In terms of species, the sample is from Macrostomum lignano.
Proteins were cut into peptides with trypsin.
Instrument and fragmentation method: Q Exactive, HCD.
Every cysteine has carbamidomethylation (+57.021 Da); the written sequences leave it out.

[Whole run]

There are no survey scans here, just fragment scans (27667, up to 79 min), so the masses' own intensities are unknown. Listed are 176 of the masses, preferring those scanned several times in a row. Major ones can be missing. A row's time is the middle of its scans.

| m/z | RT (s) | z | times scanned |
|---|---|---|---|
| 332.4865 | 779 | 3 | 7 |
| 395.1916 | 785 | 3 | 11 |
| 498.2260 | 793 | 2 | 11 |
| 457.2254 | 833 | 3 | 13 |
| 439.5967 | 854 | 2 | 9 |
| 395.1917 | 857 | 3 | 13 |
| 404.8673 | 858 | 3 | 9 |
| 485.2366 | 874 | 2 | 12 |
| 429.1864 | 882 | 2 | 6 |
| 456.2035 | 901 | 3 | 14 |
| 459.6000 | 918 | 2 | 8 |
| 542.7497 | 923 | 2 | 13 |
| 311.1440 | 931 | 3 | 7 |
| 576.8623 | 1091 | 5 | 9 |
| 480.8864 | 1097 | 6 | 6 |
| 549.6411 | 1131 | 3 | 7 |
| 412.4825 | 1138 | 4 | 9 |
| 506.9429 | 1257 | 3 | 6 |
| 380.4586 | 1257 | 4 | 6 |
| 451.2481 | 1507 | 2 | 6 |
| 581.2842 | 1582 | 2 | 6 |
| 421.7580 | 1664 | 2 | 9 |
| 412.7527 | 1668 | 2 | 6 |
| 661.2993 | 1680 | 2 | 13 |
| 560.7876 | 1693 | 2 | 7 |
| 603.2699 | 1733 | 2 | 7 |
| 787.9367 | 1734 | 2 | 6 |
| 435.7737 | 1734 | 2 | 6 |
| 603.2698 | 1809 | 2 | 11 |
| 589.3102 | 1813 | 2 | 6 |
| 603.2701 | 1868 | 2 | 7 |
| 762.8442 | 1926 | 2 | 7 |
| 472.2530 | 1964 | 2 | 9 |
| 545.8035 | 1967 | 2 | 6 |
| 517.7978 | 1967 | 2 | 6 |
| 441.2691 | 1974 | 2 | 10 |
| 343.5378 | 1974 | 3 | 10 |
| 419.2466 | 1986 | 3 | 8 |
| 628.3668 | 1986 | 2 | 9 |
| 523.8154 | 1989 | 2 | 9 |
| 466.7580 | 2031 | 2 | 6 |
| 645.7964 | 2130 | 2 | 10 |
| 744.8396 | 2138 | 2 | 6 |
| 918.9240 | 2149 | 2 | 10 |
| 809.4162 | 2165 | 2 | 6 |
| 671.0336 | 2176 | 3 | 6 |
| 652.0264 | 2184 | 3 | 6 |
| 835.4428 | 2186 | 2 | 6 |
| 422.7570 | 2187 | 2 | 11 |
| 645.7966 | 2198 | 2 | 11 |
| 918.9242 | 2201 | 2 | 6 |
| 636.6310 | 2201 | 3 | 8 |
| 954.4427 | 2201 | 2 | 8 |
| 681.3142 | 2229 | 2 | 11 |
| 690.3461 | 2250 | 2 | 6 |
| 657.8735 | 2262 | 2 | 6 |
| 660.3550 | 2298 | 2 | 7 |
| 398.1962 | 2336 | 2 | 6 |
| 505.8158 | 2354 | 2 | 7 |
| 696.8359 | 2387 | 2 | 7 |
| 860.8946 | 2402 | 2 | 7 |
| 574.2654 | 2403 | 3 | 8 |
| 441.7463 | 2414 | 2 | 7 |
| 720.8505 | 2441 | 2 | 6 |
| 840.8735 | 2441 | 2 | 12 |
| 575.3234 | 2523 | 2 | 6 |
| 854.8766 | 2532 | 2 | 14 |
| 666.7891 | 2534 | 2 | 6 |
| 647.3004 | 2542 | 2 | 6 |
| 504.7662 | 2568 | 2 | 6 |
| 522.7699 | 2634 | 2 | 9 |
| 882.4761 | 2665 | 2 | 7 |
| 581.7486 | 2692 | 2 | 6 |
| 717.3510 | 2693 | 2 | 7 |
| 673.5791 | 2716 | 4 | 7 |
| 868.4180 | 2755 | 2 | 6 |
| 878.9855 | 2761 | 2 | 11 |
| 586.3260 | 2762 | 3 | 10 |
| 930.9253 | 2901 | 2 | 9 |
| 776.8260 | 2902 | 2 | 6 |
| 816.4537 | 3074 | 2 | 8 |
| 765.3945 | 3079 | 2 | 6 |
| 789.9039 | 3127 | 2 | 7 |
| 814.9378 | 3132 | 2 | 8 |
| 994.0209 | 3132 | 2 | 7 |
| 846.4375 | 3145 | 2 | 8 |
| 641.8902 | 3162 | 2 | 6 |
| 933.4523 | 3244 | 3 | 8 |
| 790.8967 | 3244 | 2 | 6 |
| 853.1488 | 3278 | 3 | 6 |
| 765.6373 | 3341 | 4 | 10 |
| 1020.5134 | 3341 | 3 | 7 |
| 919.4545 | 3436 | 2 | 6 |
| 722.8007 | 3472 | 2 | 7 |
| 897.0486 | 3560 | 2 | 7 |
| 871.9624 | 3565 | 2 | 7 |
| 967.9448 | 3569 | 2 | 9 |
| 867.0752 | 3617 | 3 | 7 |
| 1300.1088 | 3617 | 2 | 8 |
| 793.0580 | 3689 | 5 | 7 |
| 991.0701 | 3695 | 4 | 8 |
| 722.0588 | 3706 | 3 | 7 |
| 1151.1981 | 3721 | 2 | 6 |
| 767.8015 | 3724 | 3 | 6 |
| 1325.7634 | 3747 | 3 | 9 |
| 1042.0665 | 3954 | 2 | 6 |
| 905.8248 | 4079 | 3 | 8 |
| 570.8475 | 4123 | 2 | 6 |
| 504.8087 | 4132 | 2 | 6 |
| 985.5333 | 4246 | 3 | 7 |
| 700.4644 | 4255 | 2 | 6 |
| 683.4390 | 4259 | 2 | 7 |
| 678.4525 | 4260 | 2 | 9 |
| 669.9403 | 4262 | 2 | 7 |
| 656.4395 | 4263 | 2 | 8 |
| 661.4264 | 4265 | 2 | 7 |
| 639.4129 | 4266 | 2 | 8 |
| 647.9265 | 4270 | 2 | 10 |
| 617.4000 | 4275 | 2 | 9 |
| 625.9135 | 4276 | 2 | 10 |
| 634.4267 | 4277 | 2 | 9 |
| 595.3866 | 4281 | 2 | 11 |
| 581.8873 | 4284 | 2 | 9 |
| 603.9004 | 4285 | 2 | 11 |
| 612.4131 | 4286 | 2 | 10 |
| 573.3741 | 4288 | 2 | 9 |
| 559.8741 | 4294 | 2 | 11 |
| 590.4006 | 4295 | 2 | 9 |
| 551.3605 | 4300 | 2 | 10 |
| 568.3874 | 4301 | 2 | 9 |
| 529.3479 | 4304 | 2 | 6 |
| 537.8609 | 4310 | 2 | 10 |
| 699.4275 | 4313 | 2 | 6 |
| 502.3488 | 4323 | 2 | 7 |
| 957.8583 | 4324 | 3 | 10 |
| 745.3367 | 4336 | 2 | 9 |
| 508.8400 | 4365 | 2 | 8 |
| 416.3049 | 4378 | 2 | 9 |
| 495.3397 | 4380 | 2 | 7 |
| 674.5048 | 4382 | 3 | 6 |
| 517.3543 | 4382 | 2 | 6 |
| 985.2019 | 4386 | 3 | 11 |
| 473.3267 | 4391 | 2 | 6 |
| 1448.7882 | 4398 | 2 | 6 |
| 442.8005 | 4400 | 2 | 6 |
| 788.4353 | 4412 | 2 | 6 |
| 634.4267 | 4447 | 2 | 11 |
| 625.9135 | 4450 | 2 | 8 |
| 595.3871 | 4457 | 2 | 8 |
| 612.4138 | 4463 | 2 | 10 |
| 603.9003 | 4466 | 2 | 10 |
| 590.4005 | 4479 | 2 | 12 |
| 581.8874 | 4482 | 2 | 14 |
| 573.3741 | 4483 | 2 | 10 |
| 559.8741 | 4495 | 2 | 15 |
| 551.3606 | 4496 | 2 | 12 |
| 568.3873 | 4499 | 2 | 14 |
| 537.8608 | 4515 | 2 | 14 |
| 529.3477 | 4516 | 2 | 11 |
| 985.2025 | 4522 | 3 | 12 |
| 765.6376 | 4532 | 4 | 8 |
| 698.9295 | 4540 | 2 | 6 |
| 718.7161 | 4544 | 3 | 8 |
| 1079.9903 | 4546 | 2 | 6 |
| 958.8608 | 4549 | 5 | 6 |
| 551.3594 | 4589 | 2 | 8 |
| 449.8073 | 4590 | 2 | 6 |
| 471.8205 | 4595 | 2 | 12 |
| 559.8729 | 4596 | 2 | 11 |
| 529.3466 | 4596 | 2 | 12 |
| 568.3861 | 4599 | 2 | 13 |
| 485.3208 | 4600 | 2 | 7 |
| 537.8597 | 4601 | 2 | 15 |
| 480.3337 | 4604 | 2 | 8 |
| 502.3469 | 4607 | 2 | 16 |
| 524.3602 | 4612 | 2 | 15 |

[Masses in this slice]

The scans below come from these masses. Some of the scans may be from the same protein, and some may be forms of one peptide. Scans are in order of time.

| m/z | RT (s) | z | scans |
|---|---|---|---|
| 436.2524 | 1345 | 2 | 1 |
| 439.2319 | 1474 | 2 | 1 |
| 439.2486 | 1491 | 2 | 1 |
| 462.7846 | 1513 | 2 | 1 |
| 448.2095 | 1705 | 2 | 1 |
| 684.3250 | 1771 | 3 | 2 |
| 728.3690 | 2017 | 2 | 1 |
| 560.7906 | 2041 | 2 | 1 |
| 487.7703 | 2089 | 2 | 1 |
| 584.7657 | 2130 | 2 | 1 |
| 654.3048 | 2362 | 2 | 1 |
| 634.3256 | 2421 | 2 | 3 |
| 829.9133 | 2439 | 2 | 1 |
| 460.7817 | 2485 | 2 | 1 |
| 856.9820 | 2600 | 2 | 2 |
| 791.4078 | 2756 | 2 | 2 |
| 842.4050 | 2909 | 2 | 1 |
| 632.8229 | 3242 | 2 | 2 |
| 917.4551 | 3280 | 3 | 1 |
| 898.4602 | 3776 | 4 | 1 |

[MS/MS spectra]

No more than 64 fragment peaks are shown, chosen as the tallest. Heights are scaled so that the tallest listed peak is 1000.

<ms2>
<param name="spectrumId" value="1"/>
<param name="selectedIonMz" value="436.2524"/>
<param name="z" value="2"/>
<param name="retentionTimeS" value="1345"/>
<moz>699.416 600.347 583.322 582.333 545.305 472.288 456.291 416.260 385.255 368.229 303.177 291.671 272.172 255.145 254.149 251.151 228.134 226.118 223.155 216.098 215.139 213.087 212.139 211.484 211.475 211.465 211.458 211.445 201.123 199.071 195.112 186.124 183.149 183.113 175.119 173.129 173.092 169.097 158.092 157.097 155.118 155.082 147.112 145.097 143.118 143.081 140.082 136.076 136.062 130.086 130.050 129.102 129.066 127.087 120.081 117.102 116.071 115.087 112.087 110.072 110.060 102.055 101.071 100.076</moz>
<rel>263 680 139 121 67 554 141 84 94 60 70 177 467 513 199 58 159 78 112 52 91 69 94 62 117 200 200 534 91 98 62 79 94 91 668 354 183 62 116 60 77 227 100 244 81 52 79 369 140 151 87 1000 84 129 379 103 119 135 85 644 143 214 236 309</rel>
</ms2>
Annotation:
175.12	y1
472.29	y4
255.15	y2-NH3
272.17	y2
699.42	y6
145.10	a2
101.07	imm. Q
155.08	b2-H2O
254.15	b3-H2O
173.09	b2
291.67	y5-H2O^2+
228.13	y4-NH3^2+
583.32	y5-NH3
158.09	y1-NH3
385.26	y3
112.09	imm. R-NH3
368.23	y3-NH3
Candidates: {"ATVQSLPR": "99%"}
Protein: RIIa domain-containing protein (A0A1I8IAU9)

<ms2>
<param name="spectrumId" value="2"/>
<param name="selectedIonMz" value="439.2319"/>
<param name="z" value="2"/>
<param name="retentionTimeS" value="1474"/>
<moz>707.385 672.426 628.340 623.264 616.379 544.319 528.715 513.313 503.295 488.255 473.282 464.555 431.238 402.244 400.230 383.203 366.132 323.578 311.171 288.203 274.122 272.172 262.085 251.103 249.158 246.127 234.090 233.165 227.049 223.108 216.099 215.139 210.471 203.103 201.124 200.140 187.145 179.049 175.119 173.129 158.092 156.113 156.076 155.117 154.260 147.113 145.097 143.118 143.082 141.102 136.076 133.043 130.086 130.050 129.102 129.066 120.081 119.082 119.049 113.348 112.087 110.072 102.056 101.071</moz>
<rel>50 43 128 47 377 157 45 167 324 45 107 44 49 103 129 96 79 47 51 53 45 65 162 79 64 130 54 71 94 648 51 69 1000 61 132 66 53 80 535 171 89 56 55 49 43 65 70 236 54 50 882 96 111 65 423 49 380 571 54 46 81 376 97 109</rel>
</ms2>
Annotation:
175.12	y1
616.38	y5
503.30	y4
262.09	b2
402.24	y3
133.04	imm. C(cam)
158.09	y1-NH3
112.09	imm. R-NH3
234.09	a2
288.20	y2
Candidates: {"TCLTNIR": "98%"}
Protein: Ephrin_rec_like domain-containing protein (A0A1I8IV39)
Likely interfering peptide: SYDLPQR, charge 2, m/z 439.72; its peaks: b2 251.10, b3 366.13, y3 400.23, y4 513.31, y5 628.34

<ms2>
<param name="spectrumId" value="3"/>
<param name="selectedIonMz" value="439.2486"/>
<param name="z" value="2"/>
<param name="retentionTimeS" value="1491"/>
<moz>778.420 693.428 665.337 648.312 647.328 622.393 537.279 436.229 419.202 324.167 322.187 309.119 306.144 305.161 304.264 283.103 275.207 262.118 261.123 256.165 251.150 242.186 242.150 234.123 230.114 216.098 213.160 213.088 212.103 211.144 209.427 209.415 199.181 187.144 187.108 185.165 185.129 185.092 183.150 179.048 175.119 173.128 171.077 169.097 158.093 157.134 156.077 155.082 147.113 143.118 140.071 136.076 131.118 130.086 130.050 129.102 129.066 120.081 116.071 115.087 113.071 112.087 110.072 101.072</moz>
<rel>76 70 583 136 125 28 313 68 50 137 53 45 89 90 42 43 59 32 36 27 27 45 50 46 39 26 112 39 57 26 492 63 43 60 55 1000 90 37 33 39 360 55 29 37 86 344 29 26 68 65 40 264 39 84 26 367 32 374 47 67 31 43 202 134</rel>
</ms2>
Annotation:
185.17	a2
665.34	y5
120.08	imm. F
175.12	y1
537.28	y4
324.17	y5-H2O^2+
648.31	y5-NH3
101.07	imm. Q
647.33	y5-H2O
213.16	b2
305.16	y2-NH3
158.09	y1-NH3
778.42	y6
436.23	y3
212.10	internal-QT-H2O
322.19	y2
242.15	internal-IQ
419.20	y3-NH3
234.12	internal-NF-CO
112.09	imm. R-NH3
230.11	internal-QT
262.12	internal-NF
216.10	internal-TN
Candidates: {"VIQTNFR": "99%"}
Protein: RIIa domain-containing protein (A0A1I8IAU9)

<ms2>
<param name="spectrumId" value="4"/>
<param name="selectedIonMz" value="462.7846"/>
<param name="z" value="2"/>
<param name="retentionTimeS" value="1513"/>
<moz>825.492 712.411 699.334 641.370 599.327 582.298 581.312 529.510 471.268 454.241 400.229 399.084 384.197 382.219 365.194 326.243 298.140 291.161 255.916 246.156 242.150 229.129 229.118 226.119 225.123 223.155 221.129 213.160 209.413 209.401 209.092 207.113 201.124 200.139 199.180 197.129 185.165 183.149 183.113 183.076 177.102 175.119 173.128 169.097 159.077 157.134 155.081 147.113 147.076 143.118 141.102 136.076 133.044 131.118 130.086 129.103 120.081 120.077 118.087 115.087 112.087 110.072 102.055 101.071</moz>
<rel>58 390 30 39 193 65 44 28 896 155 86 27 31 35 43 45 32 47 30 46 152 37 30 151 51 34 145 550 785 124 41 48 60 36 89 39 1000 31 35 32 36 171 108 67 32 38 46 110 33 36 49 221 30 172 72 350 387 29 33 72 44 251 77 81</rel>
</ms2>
Annotation:
185.17	a2
471.27	y4
213.16	b2
712.41	y6
599.33	y5
454.24	y4-NH3
242.15	internal-LQ
226.12	internal-QP
101.07	imm. Q
582.30	y5-NH3
825.49	y7
246.16	y2
326.24	b3
112.09	imm. R-NH3
229.13	y2-NH3
382.22	internal-PQR
Candidates: {"VLLQPQRA": "90%"}
Protein: PKS_ER domain-containing protein (BOX15_Mlig018979g3, A0A267ER92)

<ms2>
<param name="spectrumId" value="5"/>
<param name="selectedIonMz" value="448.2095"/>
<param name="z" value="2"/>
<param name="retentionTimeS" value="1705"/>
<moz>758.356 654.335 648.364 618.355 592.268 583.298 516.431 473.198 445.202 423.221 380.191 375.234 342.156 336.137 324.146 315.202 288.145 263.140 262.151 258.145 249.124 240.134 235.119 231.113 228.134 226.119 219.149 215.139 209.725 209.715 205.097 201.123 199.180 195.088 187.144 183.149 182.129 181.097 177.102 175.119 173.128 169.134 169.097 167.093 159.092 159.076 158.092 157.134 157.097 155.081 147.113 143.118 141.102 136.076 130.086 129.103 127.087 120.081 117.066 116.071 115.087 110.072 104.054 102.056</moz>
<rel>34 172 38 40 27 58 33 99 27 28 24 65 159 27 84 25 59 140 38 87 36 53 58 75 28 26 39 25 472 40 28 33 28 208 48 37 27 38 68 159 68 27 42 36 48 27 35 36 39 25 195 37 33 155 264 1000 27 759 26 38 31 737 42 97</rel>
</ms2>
Annotation:
129.10	y1-H2O
120.08	imm. F
110.07	imm. H
130.09	y1-NH3
195.09	b2
147.11	y1
342.16	b3
473.20	b4
102.06	imm. E
258.15	y2-H2O
324.15	b3-H2O
177.10	internal-GF-CO
104.05	imm. M
167.09	a2
758.36	y6
205.10	internal-GF
423.22	y3
445.20	a4
336.14	internal-GFM
Candidates: {"HGFMFEK": "98%"}
Protein: Dynein heavy chain 5, axonemal (A0A1I8IQE7)

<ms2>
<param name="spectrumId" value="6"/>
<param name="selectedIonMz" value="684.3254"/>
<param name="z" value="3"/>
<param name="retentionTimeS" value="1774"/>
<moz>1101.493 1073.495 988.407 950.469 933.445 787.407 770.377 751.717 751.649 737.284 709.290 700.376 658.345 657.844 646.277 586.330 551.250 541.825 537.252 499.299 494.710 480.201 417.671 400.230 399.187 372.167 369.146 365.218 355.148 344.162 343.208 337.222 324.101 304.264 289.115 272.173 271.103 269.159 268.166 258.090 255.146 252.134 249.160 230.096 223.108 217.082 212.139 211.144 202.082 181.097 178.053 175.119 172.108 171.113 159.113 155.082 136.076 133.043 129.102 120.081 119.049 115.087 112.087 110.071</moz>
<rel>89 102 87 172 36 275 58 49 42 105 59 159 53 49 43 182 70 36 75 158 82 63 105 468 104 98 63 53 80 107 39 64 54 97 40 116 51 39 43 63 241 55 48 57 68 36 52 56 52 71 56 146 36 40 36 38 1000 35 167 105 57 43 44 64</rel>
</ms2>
Annotation:
136.08	imm. Y
400.23	y4
787.41	y8
255.15	y2-NH3
586.33	y6
950.47	y9
700.38	y7
499.30	y5
175.12	y1
272.17	y2
417.67	b6^2+
737.28	b5
1073.50	a9
1101.49	b9
988.41	b8
494.71	b8^2+
551.25	b9^2+
369.15	b5^2+
258.09	internal-PC
480.20	b3
709.29	a5
770.38	y8-NH3
230.10	internal-PC-CO
252.13	internal-PPG
324.10	b2
365.22	internal-PPGL
658.35	y13^2+ isotope
202.08	internal-SN
271.10	internal-SNS-H2O
657.84	y13^2+
112.09	imm. R-NH3
268.17	internal-PGL
171.11	internal-GL
289.12	internal-SNS
343.21	y3
155.08	internal-PG
933.45	y9-NH3
172.11	y3^2+
133.04	imm. C(cam)
Candidates: {"YCRPCPPGLYSNSVGAPR": "99%"}
Protein: Ephrin_rec_like domain-containing protein (A0A1I8IV39)

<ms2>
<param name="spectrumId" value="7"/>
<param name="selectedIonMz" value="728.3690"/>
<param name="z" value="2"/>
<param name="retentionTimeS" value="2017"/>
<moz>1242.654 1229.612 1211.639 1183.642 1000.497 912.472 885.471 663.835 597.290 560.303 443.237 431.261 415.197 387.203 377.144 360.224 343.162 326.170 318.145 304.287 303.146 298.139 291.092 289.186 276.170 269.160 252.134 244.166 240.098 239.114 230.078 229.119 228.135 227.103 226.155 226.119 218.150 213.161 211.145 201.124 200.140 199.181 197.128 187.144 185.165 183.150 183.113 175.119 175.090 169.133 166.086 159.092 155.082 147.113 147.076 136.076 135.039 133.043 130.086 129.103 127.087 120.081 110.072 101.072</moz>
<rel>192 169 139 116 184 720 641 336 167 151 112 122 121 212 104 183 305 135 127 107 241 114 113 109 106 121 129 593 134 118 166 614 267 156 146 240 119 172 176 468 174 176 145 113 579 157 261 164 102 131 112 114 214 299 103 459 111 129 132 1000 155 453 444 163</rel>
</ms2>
Annotation:
129.10	y1-H2O
885.47	y9
229.12	b2
201.12	a2
343.16	internal-DLN
147.11	y1
1000.50	y10
360.22	y4
200.14	y2-H2O
597.29	internal-PEVEAA
560.30	y6
326.17	internal-PEV
130.09	y1-NH3
431.26	y5
218.15	y2
443.24	y9^2+
289.19	y3
Candidates: {"IDLNDPEVEAAAAK": "99%"}
Protein: RIIa domain-containing protein (A0A1I8IAU9)

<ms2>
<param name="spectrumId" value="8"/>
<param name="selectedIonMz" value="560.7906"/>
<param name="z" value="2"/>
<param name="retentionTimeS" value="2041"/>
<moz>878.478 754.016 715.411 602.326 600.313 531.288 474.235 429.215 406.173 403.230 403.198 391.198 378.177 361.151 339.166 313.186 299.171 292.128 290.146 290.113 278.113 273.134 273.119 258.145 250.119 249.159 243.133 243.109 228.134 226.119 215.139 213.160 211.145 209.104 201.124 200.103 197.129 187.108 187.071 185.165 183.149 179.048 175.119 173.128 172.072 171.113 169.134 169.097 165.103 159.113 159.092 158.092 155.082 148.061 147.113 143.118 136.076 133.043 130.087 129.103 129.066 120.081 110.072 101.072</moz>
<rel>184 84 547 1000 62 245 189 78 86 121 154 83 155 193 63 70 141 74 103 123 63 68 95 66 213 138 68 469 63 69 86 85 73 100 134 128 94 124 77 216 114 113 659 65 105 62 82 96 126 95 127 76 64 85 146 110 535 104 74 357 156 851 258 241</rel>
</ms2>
Annotation:
602.33	y5
175.12	y1
715.41	y6
136.08	imm. Y
243.11	b3
531.29	y4
101.07	a2
250.12	internal-NY-CO
878.48	y7
129.07	b2
378.18	a4
200.10	internal-AQ
403.23	y3
172.07	internal-GN
290.15	y2
273.12	y2-NH3
406.17	b4
391.20	internal-NYL
158.09	y1-NH3
313.19	internal-LAQ
278.11	internal-NY
Candidates: {"AGNYLAQLDR": "99%"}
Protein: Nucleosome assembly protein 1-like 4 (BOX15_Mlig001367g3, A0A267G0X8)

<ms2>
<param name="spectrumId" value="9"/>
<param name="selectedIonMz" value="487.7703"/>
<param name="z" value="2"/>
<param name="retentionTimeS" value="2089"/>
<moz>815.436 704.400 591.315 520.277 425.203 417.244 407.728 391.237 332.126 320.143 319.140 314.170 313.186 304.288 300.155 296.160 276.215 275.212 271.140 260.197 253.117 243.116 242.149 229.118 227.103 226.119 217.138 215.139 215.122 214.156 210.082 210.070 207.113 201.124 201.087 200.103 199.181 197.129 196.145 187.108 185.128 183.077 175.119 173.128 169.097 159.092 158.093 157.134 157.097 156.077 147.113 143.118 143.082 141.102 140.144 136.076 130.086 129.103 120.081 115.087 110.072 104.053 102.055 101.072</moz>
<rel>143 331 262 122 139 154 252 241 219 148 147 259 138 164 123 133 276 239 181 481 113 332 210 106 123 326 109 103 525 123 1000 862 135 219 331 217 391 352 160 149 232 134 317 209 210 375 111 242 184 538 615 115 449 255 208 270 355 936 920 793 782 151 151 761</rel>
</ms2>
Annotation:
129.10	y1-H2O
115.09	a2
101.07	imm. Q
147.11	y1
260.20	y2
143.08	b2
130.09	y1-NH3
704.40	y6
591.32	y5
314.17	internal-LAE
407.73	y7-H2O^2+
391.24	y3
332.13	internal-AEM
271.14	b3
102.06	imm. E
104.05	imm. M
815.44	y7-NH3
313.19	internal-AQL
296.16	y5^2+
520.28	y4
Candidates: {"AAQLAEMLK": "99%"}
Protein: Nucleosome assembly protein 1-like 4 (BOX15_Mlig001367g3, A0A267G0X8)

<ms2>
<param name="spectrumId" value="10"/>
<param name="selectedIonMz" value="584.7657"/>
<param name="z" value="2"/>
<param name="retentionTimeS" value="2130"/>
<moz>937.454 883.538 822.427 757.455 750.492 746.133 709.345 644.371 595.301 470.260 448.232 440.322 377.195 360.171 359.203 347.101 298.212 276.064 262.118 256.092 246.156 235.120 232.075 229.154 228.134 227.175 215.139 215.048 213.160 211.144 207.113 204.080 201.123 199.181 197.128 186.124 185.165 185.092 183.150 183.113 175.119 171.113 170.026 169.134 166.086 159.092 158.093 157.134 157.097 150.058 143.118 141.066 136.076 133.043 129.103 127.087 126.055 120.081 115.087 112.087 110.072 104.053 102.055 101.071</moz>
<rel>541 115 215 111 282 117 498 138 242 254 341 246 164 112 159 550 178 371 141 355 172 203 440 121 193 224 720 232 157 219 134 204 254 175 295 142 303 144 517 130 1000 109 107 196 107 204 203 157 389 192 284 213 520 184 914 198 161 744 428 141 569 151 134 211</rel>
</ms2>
Annotation:
175.12	y1
120.08	imm. F
347.10	b3
937.45	y8
709.35	y6
232.08	b2
448.23	y4
595.30	y5
822.43	y7
204.08	a2
158.09	y1-NH3
133.04	imm. C(cam)
246.16	y2
377.20	y3
104.05	imm. M
112.09	imm. R-NH3
360.17	y3-NH3
Candidates: {"ACDLNFAMAR": "99%"}
Protein: Ephrin_rec_like domain-containing protein (A0A1I8IV39)

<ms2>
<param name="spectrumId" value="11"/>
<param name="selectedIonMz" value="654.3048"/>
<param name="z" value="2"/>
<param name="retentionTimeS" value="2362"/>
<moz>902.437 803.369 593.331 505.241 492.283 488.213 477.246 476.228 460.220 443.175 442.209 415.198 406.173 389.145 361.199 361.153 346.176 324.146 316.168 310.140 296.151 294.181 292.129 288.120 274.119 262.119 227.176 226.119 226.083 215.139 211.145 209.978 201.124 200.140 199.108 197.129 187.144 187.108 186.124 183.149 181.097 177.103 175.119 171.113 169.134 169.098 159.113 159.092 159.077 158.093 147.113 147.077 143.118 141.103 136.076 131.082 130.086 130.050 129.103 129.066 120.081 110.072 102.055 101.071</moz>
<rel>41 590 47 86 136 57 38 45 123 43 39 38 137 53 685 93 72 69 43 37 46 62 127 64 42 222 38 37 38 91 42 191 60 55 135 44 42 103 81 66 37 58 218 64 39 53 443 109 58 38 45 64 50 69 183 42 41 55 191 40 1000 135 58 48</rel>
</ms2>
Annotation:
120.08	imm. F
361.20	y2
803.37	y6
262.12	internal-FN
175.12	y1
406.17	b4
199.11	internal-PT
292.13	b3
159.09	imm. W
505.24	b5
171.11	internal-PT-CO
102.06	imm. E
488.21	b5-NH3
389.15	b4-NH3
476.23	y3
197.13	internal-VP
443.18	internal-PTED
274.12	b3-H2O
902.44	y7
169.13	internal-VP-CO
477.25	a5
158.09	y1-NH3
181.10	internal-PT-H2O
Candidates: {"SGFNVPTEDWR": "99%"}
Protein: UspA domain-containing protein (BOX15_Mlig017709g2, A0A267GJC1)

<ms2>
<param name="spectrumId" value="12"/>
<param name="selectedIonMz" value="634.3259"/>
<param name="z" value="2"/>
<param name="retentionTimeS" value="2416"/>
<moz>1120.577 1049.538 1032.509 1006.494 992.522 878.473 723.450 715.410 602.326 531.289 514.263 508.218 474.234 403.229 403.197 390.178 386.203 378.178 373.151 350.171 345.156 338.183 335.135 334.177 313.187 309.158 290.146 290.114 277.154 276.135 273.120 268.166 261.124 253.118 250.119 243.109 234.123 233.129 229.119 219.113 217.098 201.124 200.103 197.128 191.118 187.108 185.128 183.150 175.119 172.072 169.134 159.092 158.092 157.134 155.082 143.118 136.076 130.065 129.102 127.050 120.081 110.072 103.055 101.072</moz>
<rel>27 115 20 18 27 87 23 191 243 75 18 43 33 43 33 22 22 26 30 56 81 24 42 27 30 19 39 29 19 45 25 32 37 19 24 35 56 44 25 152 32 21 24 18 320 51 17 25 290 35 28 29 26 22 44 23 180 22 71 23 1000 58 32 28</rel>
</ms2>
Against scan 8, this peptide measures about 147.07 Da heavier. Shared peaks include that scan's y1, y2, y3, y4, y5, y6 and y7. Moved by the same mass: scan 8's b2 to 276.14 (b3 here), b3 to 390.18 (b4 here).
Annotation:
120.08	imm. F
191.12	a2
175.12	y1
602.33	y5
715.41	y6
136.08	imm. Y
219.11	b2
1049.54	y9
878.47	y7
531.29	y4
276.14	b3
403.23	y3
335.14	internal-GNY
290.15	y2
172.07	internal-GN
243.11	internal-AGN
313.19	internal-LAQ
373.15	b4-NH3
101.07	imm. Q
1120.58	y10
992.52	y8
158.09	y1-NH3
273.12	y2-NH3
229.12	internal-LD
200.10	internal-AQ
386.20	y3-NH3
390.18	b4
157.13	internal-LA-CO
201.12	internal-LD-CO
1032.51	y9-NH3
277.15	internal-YL
514.26	y4-NH3
185.13	internal-LA
Candidates: {"FAGNYLAQLDR": "99%"}
Protein: Nucleosome assembly protein 1-like 4 (BOX15_Mlig001367g3, A0A267G0X8)

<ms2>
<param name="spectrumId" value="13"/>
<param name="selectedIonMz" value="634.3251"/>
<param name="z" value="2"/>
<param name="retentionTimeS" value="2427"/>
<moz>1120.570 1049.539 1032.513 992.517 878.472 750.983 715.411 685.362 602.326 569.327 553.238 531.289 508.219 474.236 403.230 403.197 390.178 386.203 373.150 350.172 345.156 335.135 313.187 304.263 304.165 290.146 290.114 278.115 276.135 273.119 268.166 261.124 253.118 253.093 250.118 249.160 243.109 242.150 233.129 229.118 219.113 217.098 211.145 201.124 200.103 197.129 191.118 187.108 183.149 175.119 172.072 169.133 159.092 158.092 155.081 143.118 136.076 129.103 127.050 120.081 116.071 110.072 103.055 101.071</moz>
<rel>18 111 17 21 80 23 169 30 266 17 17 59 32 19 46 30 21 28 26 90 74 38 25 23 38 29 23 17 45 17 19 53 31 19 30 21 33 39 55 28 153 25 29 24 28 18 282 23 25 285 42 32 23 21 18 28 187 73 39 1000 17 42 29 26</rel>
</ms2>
Same precursor as scan 12 and at about the same time. Recurring here: that scan's y3, y4, y5, y6, y7, y8, y9 and y10.
Annotation:
120.08	imm. F
175.12	y1
191.12	a2
602.33	y5
136.08	imm. Y
715.41	y6
219.11	b2
1049.54	y9
878.47	y7
531.29	y4
403.23	y3
276.14	b3
172.07	internal-GN
242.15	internal-QL
335.14	internal-GNY
243.11	internal-AGN
250.12	internal-NY-CO
290.15	y2
229.12	internal-LD
386.20	y3-NH3
200.10	internal-AQ
101.07	imm. Q
373.15	b4-NH3
313.19	internal-LAQ
201.12	internal-LD-CO
390.18	b4
992.52	y8
158.09	y1-NH3
1120.57	y10
278.12	internal-NY
553.24	b5
1032.51	y9-NH3
273.12	y2-NH3
Candidates: {"FAGNYLAQLDR": "99%"}
Protein: Nucleosome assembly protein 1-like 4 (BOX15_Mlig001367g3, A0A267G0X8)

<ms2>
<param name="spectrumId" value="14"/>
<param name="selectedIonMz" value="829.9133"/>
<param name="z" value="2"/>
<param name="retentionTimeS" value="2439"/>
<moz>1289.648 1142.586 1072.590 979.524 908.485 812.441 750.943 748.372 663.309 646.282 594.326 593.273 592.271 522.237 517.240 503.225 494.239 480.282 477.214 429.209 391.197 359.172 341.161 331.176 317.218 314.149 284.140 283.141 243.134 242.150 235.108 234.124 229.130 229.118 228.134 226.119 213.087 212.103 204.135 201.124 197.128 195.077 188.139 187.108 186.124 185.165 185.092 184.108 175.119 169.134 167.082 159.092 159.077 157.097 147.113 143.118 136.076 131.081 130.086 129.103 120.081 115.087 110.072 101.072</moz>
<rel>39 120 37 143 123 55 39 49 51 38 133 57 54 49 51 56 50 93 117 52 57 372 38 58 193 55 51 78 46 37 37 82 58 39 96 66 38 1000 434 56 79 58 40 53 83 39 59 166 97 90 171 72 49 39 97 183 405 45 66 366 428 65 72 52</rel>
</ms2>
Annotation:
204.14	y2
120.08	imm. F
136.08	imm. Y
359.17	internal-PNF
129.10	y1-H2O
317.22	y3
979.52	y9
594.33	y5
908.49	y8
1142.59	y10
147.11	y1
228.13	a3
480.28	y4
186.12	y2-H2O
130.09	y1-NH3
391.20	internal-LNY
593.27	internal-PNFYA
187.11	y2-NH3
429.21	internal-SNLN
517.24	b5
522.24	internal-PNFY
159.08	b2
131.08	a2
1289.65	y11
Candidates: {"ASPNFYASNLNYIGK": "99%"}
Protein: Regulator of microtubule dynamics protein 1 (BOX15_Mlig023913g1, A0A267EID1)

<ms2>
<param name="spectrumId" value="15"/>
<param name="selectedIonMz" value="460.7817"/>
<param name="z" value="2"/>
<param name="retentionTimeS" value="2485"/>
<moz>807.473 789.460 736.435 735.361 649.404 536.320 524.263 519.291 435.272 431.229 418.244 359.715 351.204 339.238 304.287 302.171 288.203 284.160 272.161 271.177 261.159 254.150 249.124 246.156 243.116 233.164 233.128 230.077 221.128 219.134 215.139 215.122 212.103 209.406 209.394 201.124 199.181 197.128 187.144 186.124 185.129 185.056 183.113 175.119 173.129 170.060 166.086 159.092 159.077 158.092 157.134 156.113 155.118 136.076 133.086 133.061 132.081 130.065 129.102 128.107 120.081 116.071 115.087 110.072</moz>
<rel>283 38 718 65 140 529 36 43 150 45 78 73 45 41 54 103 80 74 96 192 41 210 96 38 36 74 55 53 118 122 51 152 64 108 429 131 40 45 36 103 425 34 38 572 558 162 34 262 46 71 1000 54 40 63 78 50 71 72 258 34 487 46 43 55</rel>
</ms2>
Annotation:
157.13	a2
736.44	y6
175.12	y1
173.13	internal-SI-CO
536.32	y4
120.08	imm. F
185.13	b2
807.47	y7
254.15	b3-H2O
271.18	y2-NH3
435.27	y3
649.40	y5
201.12	internal-SI
221.13	internal-TF-CO
302.17	internal-SIT
249.12	internal-TF
272.16	b3
288.20	y2
418.24	y3-NH3
233.16	internal-FL-CO
284.16	internal-SIT-H2O
359.72	y6-H2O^2+
158.09	y1-NH3
215.14	internal-IT
159.08	internal-AS
197.13	internal-IT-H2O
519.29	y4-NH3
261.16	internal-FL
789.46	y7-H2O
183.11	internal-SI-H2O
187.14	internal-IT-CO
Candidates: {"LASITFLR": "99%"}
Protein: Ephrin_rec_like domain-containing protein (A0A1I8IV39)

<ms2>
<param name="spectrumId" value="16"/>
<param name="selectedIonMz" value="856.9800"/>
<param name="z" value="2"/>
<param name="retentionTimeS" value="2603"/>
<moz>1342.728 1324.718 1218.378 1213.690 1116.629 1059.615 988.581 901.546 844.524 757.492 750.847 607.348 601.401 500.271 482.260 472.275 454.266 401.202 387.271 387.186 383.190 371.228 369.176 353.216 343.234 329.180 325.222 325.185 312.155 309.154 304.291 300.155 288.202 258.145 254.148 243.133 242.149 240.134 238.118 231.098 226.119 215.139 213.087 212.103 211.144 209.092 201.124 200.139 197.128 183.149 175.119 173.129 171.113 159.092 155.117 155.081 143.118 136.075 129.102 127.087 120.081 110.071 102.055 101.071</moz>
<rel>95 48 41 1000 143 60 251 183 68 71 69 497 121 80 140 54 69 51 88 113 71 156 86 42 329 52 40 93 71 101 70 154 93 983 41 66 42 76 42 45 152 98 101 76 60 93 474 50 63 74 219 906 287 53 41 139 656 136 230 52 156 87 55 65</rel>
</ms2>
Annotation:
1213.69	y13
258.15	b3
173.13	a2
143.12	internal-GI-CO
607.35	y13^2+
201.12	b2
343.23	a4
171.11	internal-GI
988.58	y10
175.12	y1
901.55	y9
371.23	b4
300.16	internal-GIE
226.12	internal-PGA
1116.63	y12
482.26	b5-H2O
155.08	internal-PG
601.40	y5
215.14	internal-TL
1342.73	y14
288.20	y2
387.27	y3
500.27	b5
240.13	b3-H2O
757.49	y7
844.52	y8
243.13	internal-IE
197.13	internal-TL-H2O
1059.62	y11
102.06	imm. E
472.28	a5
127.09	internal-PG-CO
1324.72	y14-H2O
353.22	b4-H2O
Candidates: {"TVGIEPGASGSGVTLVLR": "99%"}
Protein: Large ribosomal subunit protein eL28 (BOX15_Mlig017654g1, A0A267FQU9)

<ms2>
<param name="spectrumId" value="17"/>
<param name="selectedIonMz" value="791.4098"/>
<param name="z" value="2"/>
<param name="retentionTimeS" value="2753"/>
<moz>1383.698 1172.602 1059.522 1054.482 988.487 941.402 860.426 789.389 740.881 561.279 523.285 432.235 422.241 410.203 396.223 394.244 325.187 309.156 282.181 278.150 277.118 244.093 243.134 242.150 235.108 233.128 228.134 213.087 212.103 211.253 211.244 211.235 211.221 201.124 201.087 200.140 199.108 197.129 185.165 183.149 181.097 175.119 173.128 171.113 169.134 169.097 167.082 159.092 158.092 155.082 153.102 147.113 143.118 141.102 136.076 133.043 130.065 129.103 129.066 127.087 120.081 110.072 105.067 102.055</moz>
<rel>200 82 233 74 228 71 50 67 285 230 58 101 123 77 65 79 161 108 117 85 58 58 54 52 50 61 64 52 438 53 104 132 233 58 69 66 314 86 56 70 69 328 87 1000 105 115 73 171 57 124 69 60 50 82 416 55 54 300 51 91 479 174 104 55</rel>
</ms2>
Annotation:
171.11	a2
212.10	internal-PN
175.12	y1
199.11	b2
740.88	y14^2+
1059.52	y10
561.28	y4
988.49	y9
1383.70	y13
159.09	imm. W
325.19	internal-PNL
422.24	internal-PPNL
309.16	internal-PPN
432.24	y3
278.15	b3-H2O
1172.60	y11
410.20	b4
181.10	b2-H2O
201.09	internal-EA
789.39	y6
200.14	internal-NL-CO
396.22	internal-PNLA
228.13	internal-NL
523.29	b5
158.09	y1-NH3
102.06	imm. E
242.15	internal-LAG
129.07	internal-AG
860.43	y7
Candidates: {"TPPNLAGAALDEAWR": "90%"}
Protein: MSP domain-containing protein (A0A1I8I184)

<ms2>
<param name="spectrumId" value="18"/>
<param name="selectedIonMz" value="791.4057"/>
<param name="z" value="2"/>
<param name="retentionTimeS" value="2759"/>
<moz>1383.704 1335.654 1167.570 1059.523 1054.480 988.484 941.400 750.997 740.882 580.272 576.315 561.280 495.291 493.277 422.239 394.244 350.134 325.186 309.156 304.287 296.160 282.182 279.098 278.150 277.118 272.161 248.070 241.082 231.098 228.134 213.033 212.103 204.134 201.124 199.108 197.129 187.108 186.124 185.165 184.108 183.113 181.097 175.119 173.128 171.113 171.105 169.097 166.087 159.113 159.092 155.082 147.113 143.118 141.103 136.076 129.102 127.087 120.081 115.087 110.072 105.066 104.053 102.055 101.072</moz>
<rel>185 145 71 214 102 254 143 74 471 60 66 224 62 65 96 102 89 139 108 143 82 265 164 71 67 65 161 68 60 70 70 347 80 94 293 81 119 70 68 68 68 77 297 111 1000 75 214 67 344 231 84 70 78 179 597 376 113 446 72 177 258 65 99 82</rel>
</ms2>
The same precursor as scan 17 and at about the same time. The peaks in common include scan 17's b2, y1, y4, y9, y10, y13 and y14^2+.
Annotation:
171.11	a2
740.88	y14^2+
175.12	y1
199.11	b2
988.48	y9
159.09	imm. W
561.28	y4
1059.52	y10
1383.70	y13
325.19	internal-PNL
309.16	internal-PPN
102.06	imm. E
422.24	internal-PPNL
296.16	b3
181.10	b2-H2O
278.15	b3-H2O
576.32	b6-H2O
493.28	internal-PPNLA
Candidates: {"TPPNLAGAALDEAWR": "99%"}
Protein: MSP domain-containing protein (A0A1I8I184)

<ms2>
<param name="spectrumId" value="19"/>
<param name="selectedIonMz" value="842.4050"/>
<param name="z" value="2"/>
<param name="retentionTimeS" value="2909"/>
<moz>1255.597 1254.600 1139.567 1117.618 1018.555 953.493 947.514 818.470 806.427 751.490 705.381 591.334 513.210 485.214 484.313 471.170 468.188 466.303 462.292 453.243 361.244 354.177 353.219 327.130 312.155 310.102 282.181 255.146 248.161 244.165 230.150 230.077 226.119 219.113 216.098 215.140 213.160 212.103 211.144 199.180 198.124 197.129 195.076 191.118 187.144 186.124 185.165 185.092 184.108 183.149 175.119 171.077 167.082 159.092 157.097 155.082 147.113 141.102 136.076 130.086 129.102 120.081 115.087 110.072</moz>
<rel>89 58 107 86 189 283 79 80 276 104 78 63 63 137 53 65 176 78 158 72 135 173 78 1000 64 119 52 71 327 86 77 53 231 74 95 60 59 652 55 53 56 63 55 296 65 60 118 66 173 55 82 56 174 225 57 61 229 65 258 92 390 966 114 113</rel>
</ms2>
Annotation:
327.13	internal-PND
120.08	imm. F
129.10	y1-H2O
248.16	y2
191.12	a2
953.49	y8
806.43	y7
147.11	y1
159.09	imm. W
462.29	y4
361.24	y3
1139.57	y9
130.09	y1-NH3
1255.60	y10 isotope
705.38	y6
230.15	y2-H2O
219.11	b2
513.21	internal-PNDW
591.33	y5
1254.60	y10
Candidates: {"FAPNDWFTNETLTK": "99%"}
Protein: Nucleosome assembly protein 1-like 4 (BOX15_Mlig001367g3, A0A267G0X8)

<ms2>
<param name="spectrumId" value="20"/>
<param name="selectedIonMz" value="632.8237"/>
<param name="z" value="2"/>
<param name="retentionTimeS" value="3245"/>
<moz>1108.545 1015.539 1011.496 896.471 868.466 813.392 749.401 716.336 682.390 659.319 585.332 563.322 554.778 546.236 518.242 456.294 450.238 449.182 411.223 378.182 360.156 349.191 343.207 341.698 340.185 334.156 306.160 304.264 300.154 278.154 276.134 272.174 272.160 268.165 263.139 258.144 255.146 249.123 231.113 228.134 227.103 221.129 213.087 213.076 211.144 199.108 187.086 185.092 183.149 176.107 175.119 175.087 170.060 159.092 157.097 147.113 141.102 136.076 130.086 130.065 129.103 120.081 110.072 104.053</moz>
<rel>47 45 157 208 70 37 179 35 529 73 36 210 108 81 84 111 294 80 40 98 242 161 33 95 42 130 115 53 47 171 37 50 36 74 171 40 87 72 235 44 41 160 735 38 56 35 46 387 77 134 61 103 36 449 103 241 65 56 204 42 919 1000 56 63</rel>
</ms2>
Annotation:
120.08	imm. F
129.10	a2
213.09	internal-PD
159.09	imm. W
185.09	internal-PD-CO
450.24	y4
360.16	internal-PDF
147.11	y1
563.32	y5
896.47	y7
130.09	y1-NH3
749.40	y6
278.15	y2
349.19	y3
1011.50	y8
334.16	internal-FW
306.16	internal-FW-CO
554.78	y9^2+
157.10	b2
546.24	internal-PDFW
449.18	internal-DFW
659.32	internal-PDFWL
104.05	imm. M
1108.55	y9
Candidates: {"GVPDFWLTAMK": "99%"}
Protein: Nucleosome assembly protein 1-like 4 (BOX15_Mlig001367g3, A0A267G0X8)
Likely interfering peptide: FTFWPELAPR, charge 2, m/z 632.33; its peaks: y1 175.12, b2 249.12, y2 272.17, y3 343.21, y4 456.29, y5 585.33, y6 682.39, y7 868.47, y8 1015.54

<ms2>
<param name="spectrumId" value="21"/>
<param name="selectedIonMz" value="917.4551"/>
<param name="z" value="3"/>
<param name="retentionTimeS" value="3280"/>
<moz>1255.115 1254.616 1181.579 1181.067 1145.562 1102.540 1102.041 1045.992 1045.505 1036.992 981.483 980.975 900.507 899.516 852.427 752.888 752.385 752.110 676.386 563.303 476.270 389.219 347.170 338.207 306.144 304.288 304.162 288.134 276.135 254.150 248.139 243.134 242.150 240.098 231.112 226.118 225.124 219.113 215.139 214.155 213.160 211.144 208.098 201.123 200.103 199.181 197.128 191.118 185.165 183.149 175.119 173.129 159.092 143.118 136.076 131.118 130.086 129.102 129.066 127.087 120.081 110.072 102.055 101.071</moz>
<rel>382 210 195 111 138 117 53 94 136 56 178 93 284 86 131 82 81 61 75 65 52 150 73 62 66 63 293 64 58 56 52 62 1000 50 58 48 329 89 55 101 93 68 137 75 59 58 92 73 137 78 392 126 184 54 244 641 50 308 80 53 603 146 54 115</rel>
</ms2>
Annotation:
242.15	b2
120.08	imm. F
175.12	y1
1255.12	y20^2+ isotope
225.12	b2-NH3
304.16	y2
1254.62	y20^2+
1181.58	y19^2+ isotope
981.48	y15^2+ isotope
389.22	b3
110.07	imm. H
1145.56	y18^2+
208.10	y3-H2O^2+
1045.51	y16^2+
852.43	y13^2+
173.13	internal-SL-CO
1102.54	b18^2+
101.07	imm. Q
1181.07	y19^2+
214.16	a2
980.98	y15^2+
219.11	internal-FA
752.89	y11^2+ isotope
752.39	y11^2+
201.12	internal-SL
347.17	internal-QFA
191.12	internal-FA-CO
306.14	internal-FAS
288.13	internal-FAS-H2O
243.13	internal-LE
276.14	internal-QF
1036.99	y16-NH3^2+
215.14	internal-LE-CO
102.06	imm. E
1102.04	y17^2+
248.14	internal-QF-CO
Candidates: {"LQFASLEQEAEFFRELHQLEER at M+1": "99%"}
Protein: Nucleosome assembly protein 1-like 4 (BOX15_Mlig001367g3, A0A267G0X8)

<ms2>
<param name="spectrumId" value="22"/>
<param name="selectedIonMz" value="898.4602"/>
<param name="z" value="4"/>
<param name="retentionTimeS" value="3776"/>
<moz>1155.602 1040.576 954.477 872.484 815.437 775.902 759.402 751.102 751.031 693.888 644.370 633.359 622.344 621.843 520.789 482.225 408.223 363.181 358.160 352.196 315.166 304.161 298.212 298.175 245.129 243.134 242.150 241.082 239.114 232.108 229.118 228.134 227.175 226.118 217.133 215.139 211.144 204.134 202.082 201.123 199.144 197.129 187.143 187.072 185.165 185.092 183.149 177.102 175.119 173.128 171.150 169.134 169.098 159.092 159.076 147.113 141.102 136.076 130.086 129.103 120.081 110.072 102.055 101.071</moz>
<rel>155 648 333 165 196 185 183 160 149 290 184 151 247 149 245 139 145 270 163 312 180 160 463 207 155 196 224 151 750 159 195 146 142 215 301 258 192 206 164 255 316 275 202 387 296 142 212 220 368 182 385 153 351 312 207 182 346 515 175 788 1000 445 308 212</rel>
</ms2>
Annotation:
239.11	b2
1040.58	y9
110.07	imm. H
175.12	y1
954.48	b17^2+
352.20	b3
102.06	imm. E
520.79	y9^2+
775.90	b14^2+
644.37	y5
759.40	y6
872.48	y7
358.16	internal-LED
304.16	y2
1155.60	y10
Candidates: {"THLEDSLSLGRPMIIEDVGEELDPALDNILER at M+1": "90%"}
Protein: Dynein heavy chain 5, axonemal (A0A1I8IQE7)

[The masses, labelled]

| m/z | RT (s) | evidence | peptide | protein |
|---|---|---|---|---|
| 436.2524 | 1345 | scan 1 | ATVQSLPR | RIIa domain-containing protein (A0A1I8IAU9) |
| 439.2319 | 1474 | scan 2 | TCLTNIR | Ephrin_rec_like domain-containing protein (A0A1I8IV39) |
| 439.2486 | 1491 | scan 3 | VIQTNFR | RIIa domain-containing protein (A0A1I8IAU9) |
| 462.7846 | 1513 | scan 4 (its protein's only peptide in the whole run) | VLLQPQRA | PKS_ER domain-containing protein (A0A267ER92) (rests on one peptide) |
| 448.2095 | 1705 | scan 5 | HGFMFEK | Dynein heavy chain 5, axonemal (A0A1I8IQE7) |
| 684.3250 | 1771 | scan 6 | YCRPCPPGLYSNSVGAPR | Ephrin_rec_like domain-containing protein (A0A1I8IV39) |
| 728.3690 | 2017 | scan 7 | IDLNDPEVEAAAAK | RIIa domain-containing protein (A0A1I8IAU9) |
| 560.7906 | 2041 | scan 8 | AGNYLAQLDR | Nucleosome assembly protein 1-like 4 (A0A267G0X8) |
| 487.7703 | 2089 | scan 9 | AAQLAEMLK | Nucleosome assembly protein 1-like 4 (A0A267G0X8) |
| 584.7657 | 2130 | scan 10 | ACDLNFAMAR | Ephrin_rec_like domain-containing protein (A0A1I8IV39) |
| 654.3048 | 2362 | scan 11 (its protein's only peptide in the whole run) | SGFNVPTEDWR | UspA domain-containing protein (A0A267GJC1) (rests on one peptide) |
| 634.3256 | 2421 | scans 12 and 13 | FAGNYLAQLDR | Nucleosome assembly protein 1-like 4 (A0A267G0X8) |
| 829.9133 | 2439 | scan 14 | ASPNFYASNLNYIGK | Regulator of microtubule dynamics protein 1 (A0A267EID1) |
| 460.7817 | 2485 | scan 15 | LASITFLR | Ephrin_rec_like domain-containing protein (A0A1I8IV39) |
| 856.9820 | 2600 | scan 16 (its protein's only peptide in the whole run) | TVGIEPGASGSGVTLVLR | Large ribosomal subunit protein eL28 (A0A267FQU9) (rests on one peptide) |
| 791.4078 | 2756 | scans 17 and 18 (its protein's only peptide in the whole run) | TPPNLAGAALDEAWR | MSP domain-containing protein (A0A1I8I184) (rests on one peptide) |
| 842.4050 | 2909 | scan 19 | FAPNDWFTNETLTK | Nucleosome assembly protein 1-like 4 (A0A267G0X8) |
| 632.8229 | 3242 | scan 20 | GVPDFWLTAMK | Nucleosome assembly protein 1-like 4 (A0A267G0X8) |
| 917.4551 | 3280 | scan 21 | LQFASLEQEAEFFRELHQLEER at M+1 | Nucleosome assembly protein 1-like 4 (A0A267G0X8) |
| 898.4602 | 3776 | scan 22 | THLEDSLSLGRPMIIEDVGEELDPALDNILER at M+1 | Dynein heavy chain 5, axonemal (A0A1I8IQE7) |

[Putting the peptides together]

- Scans 1, 3 and 7: 3 peptides of RIIa domain-containing protein (A0A1I8IAU9). These scans cover residues 93-99, 147-160 and 429-436 of its 965 residues.
- Scans 2, 6, 10 and 15: 4 peptides of Ephrin_rec_like domain-containing protein (A0A1I8IV39). These scans cover residues 73-90, 93-102, 123-129 and 172-179 of its 401 residues.
- Scans 5 and 22: 2 peptides of Dynein heavy chain 5, axonemal (A0A1I8IQE7). These scans cover residues 236-242 and 3770-3801 of its 4755 residues.
- Scans 8, 9, 12, 13, 19, 20 and 21: 6 peptides of Nucleosome assembly protein 1-like 4 (BOX15_Mlig001367g3, A0A267G0X8). These scans cover residues 68-100, 128-136, 157-167 and 208-221 of its 385 residues.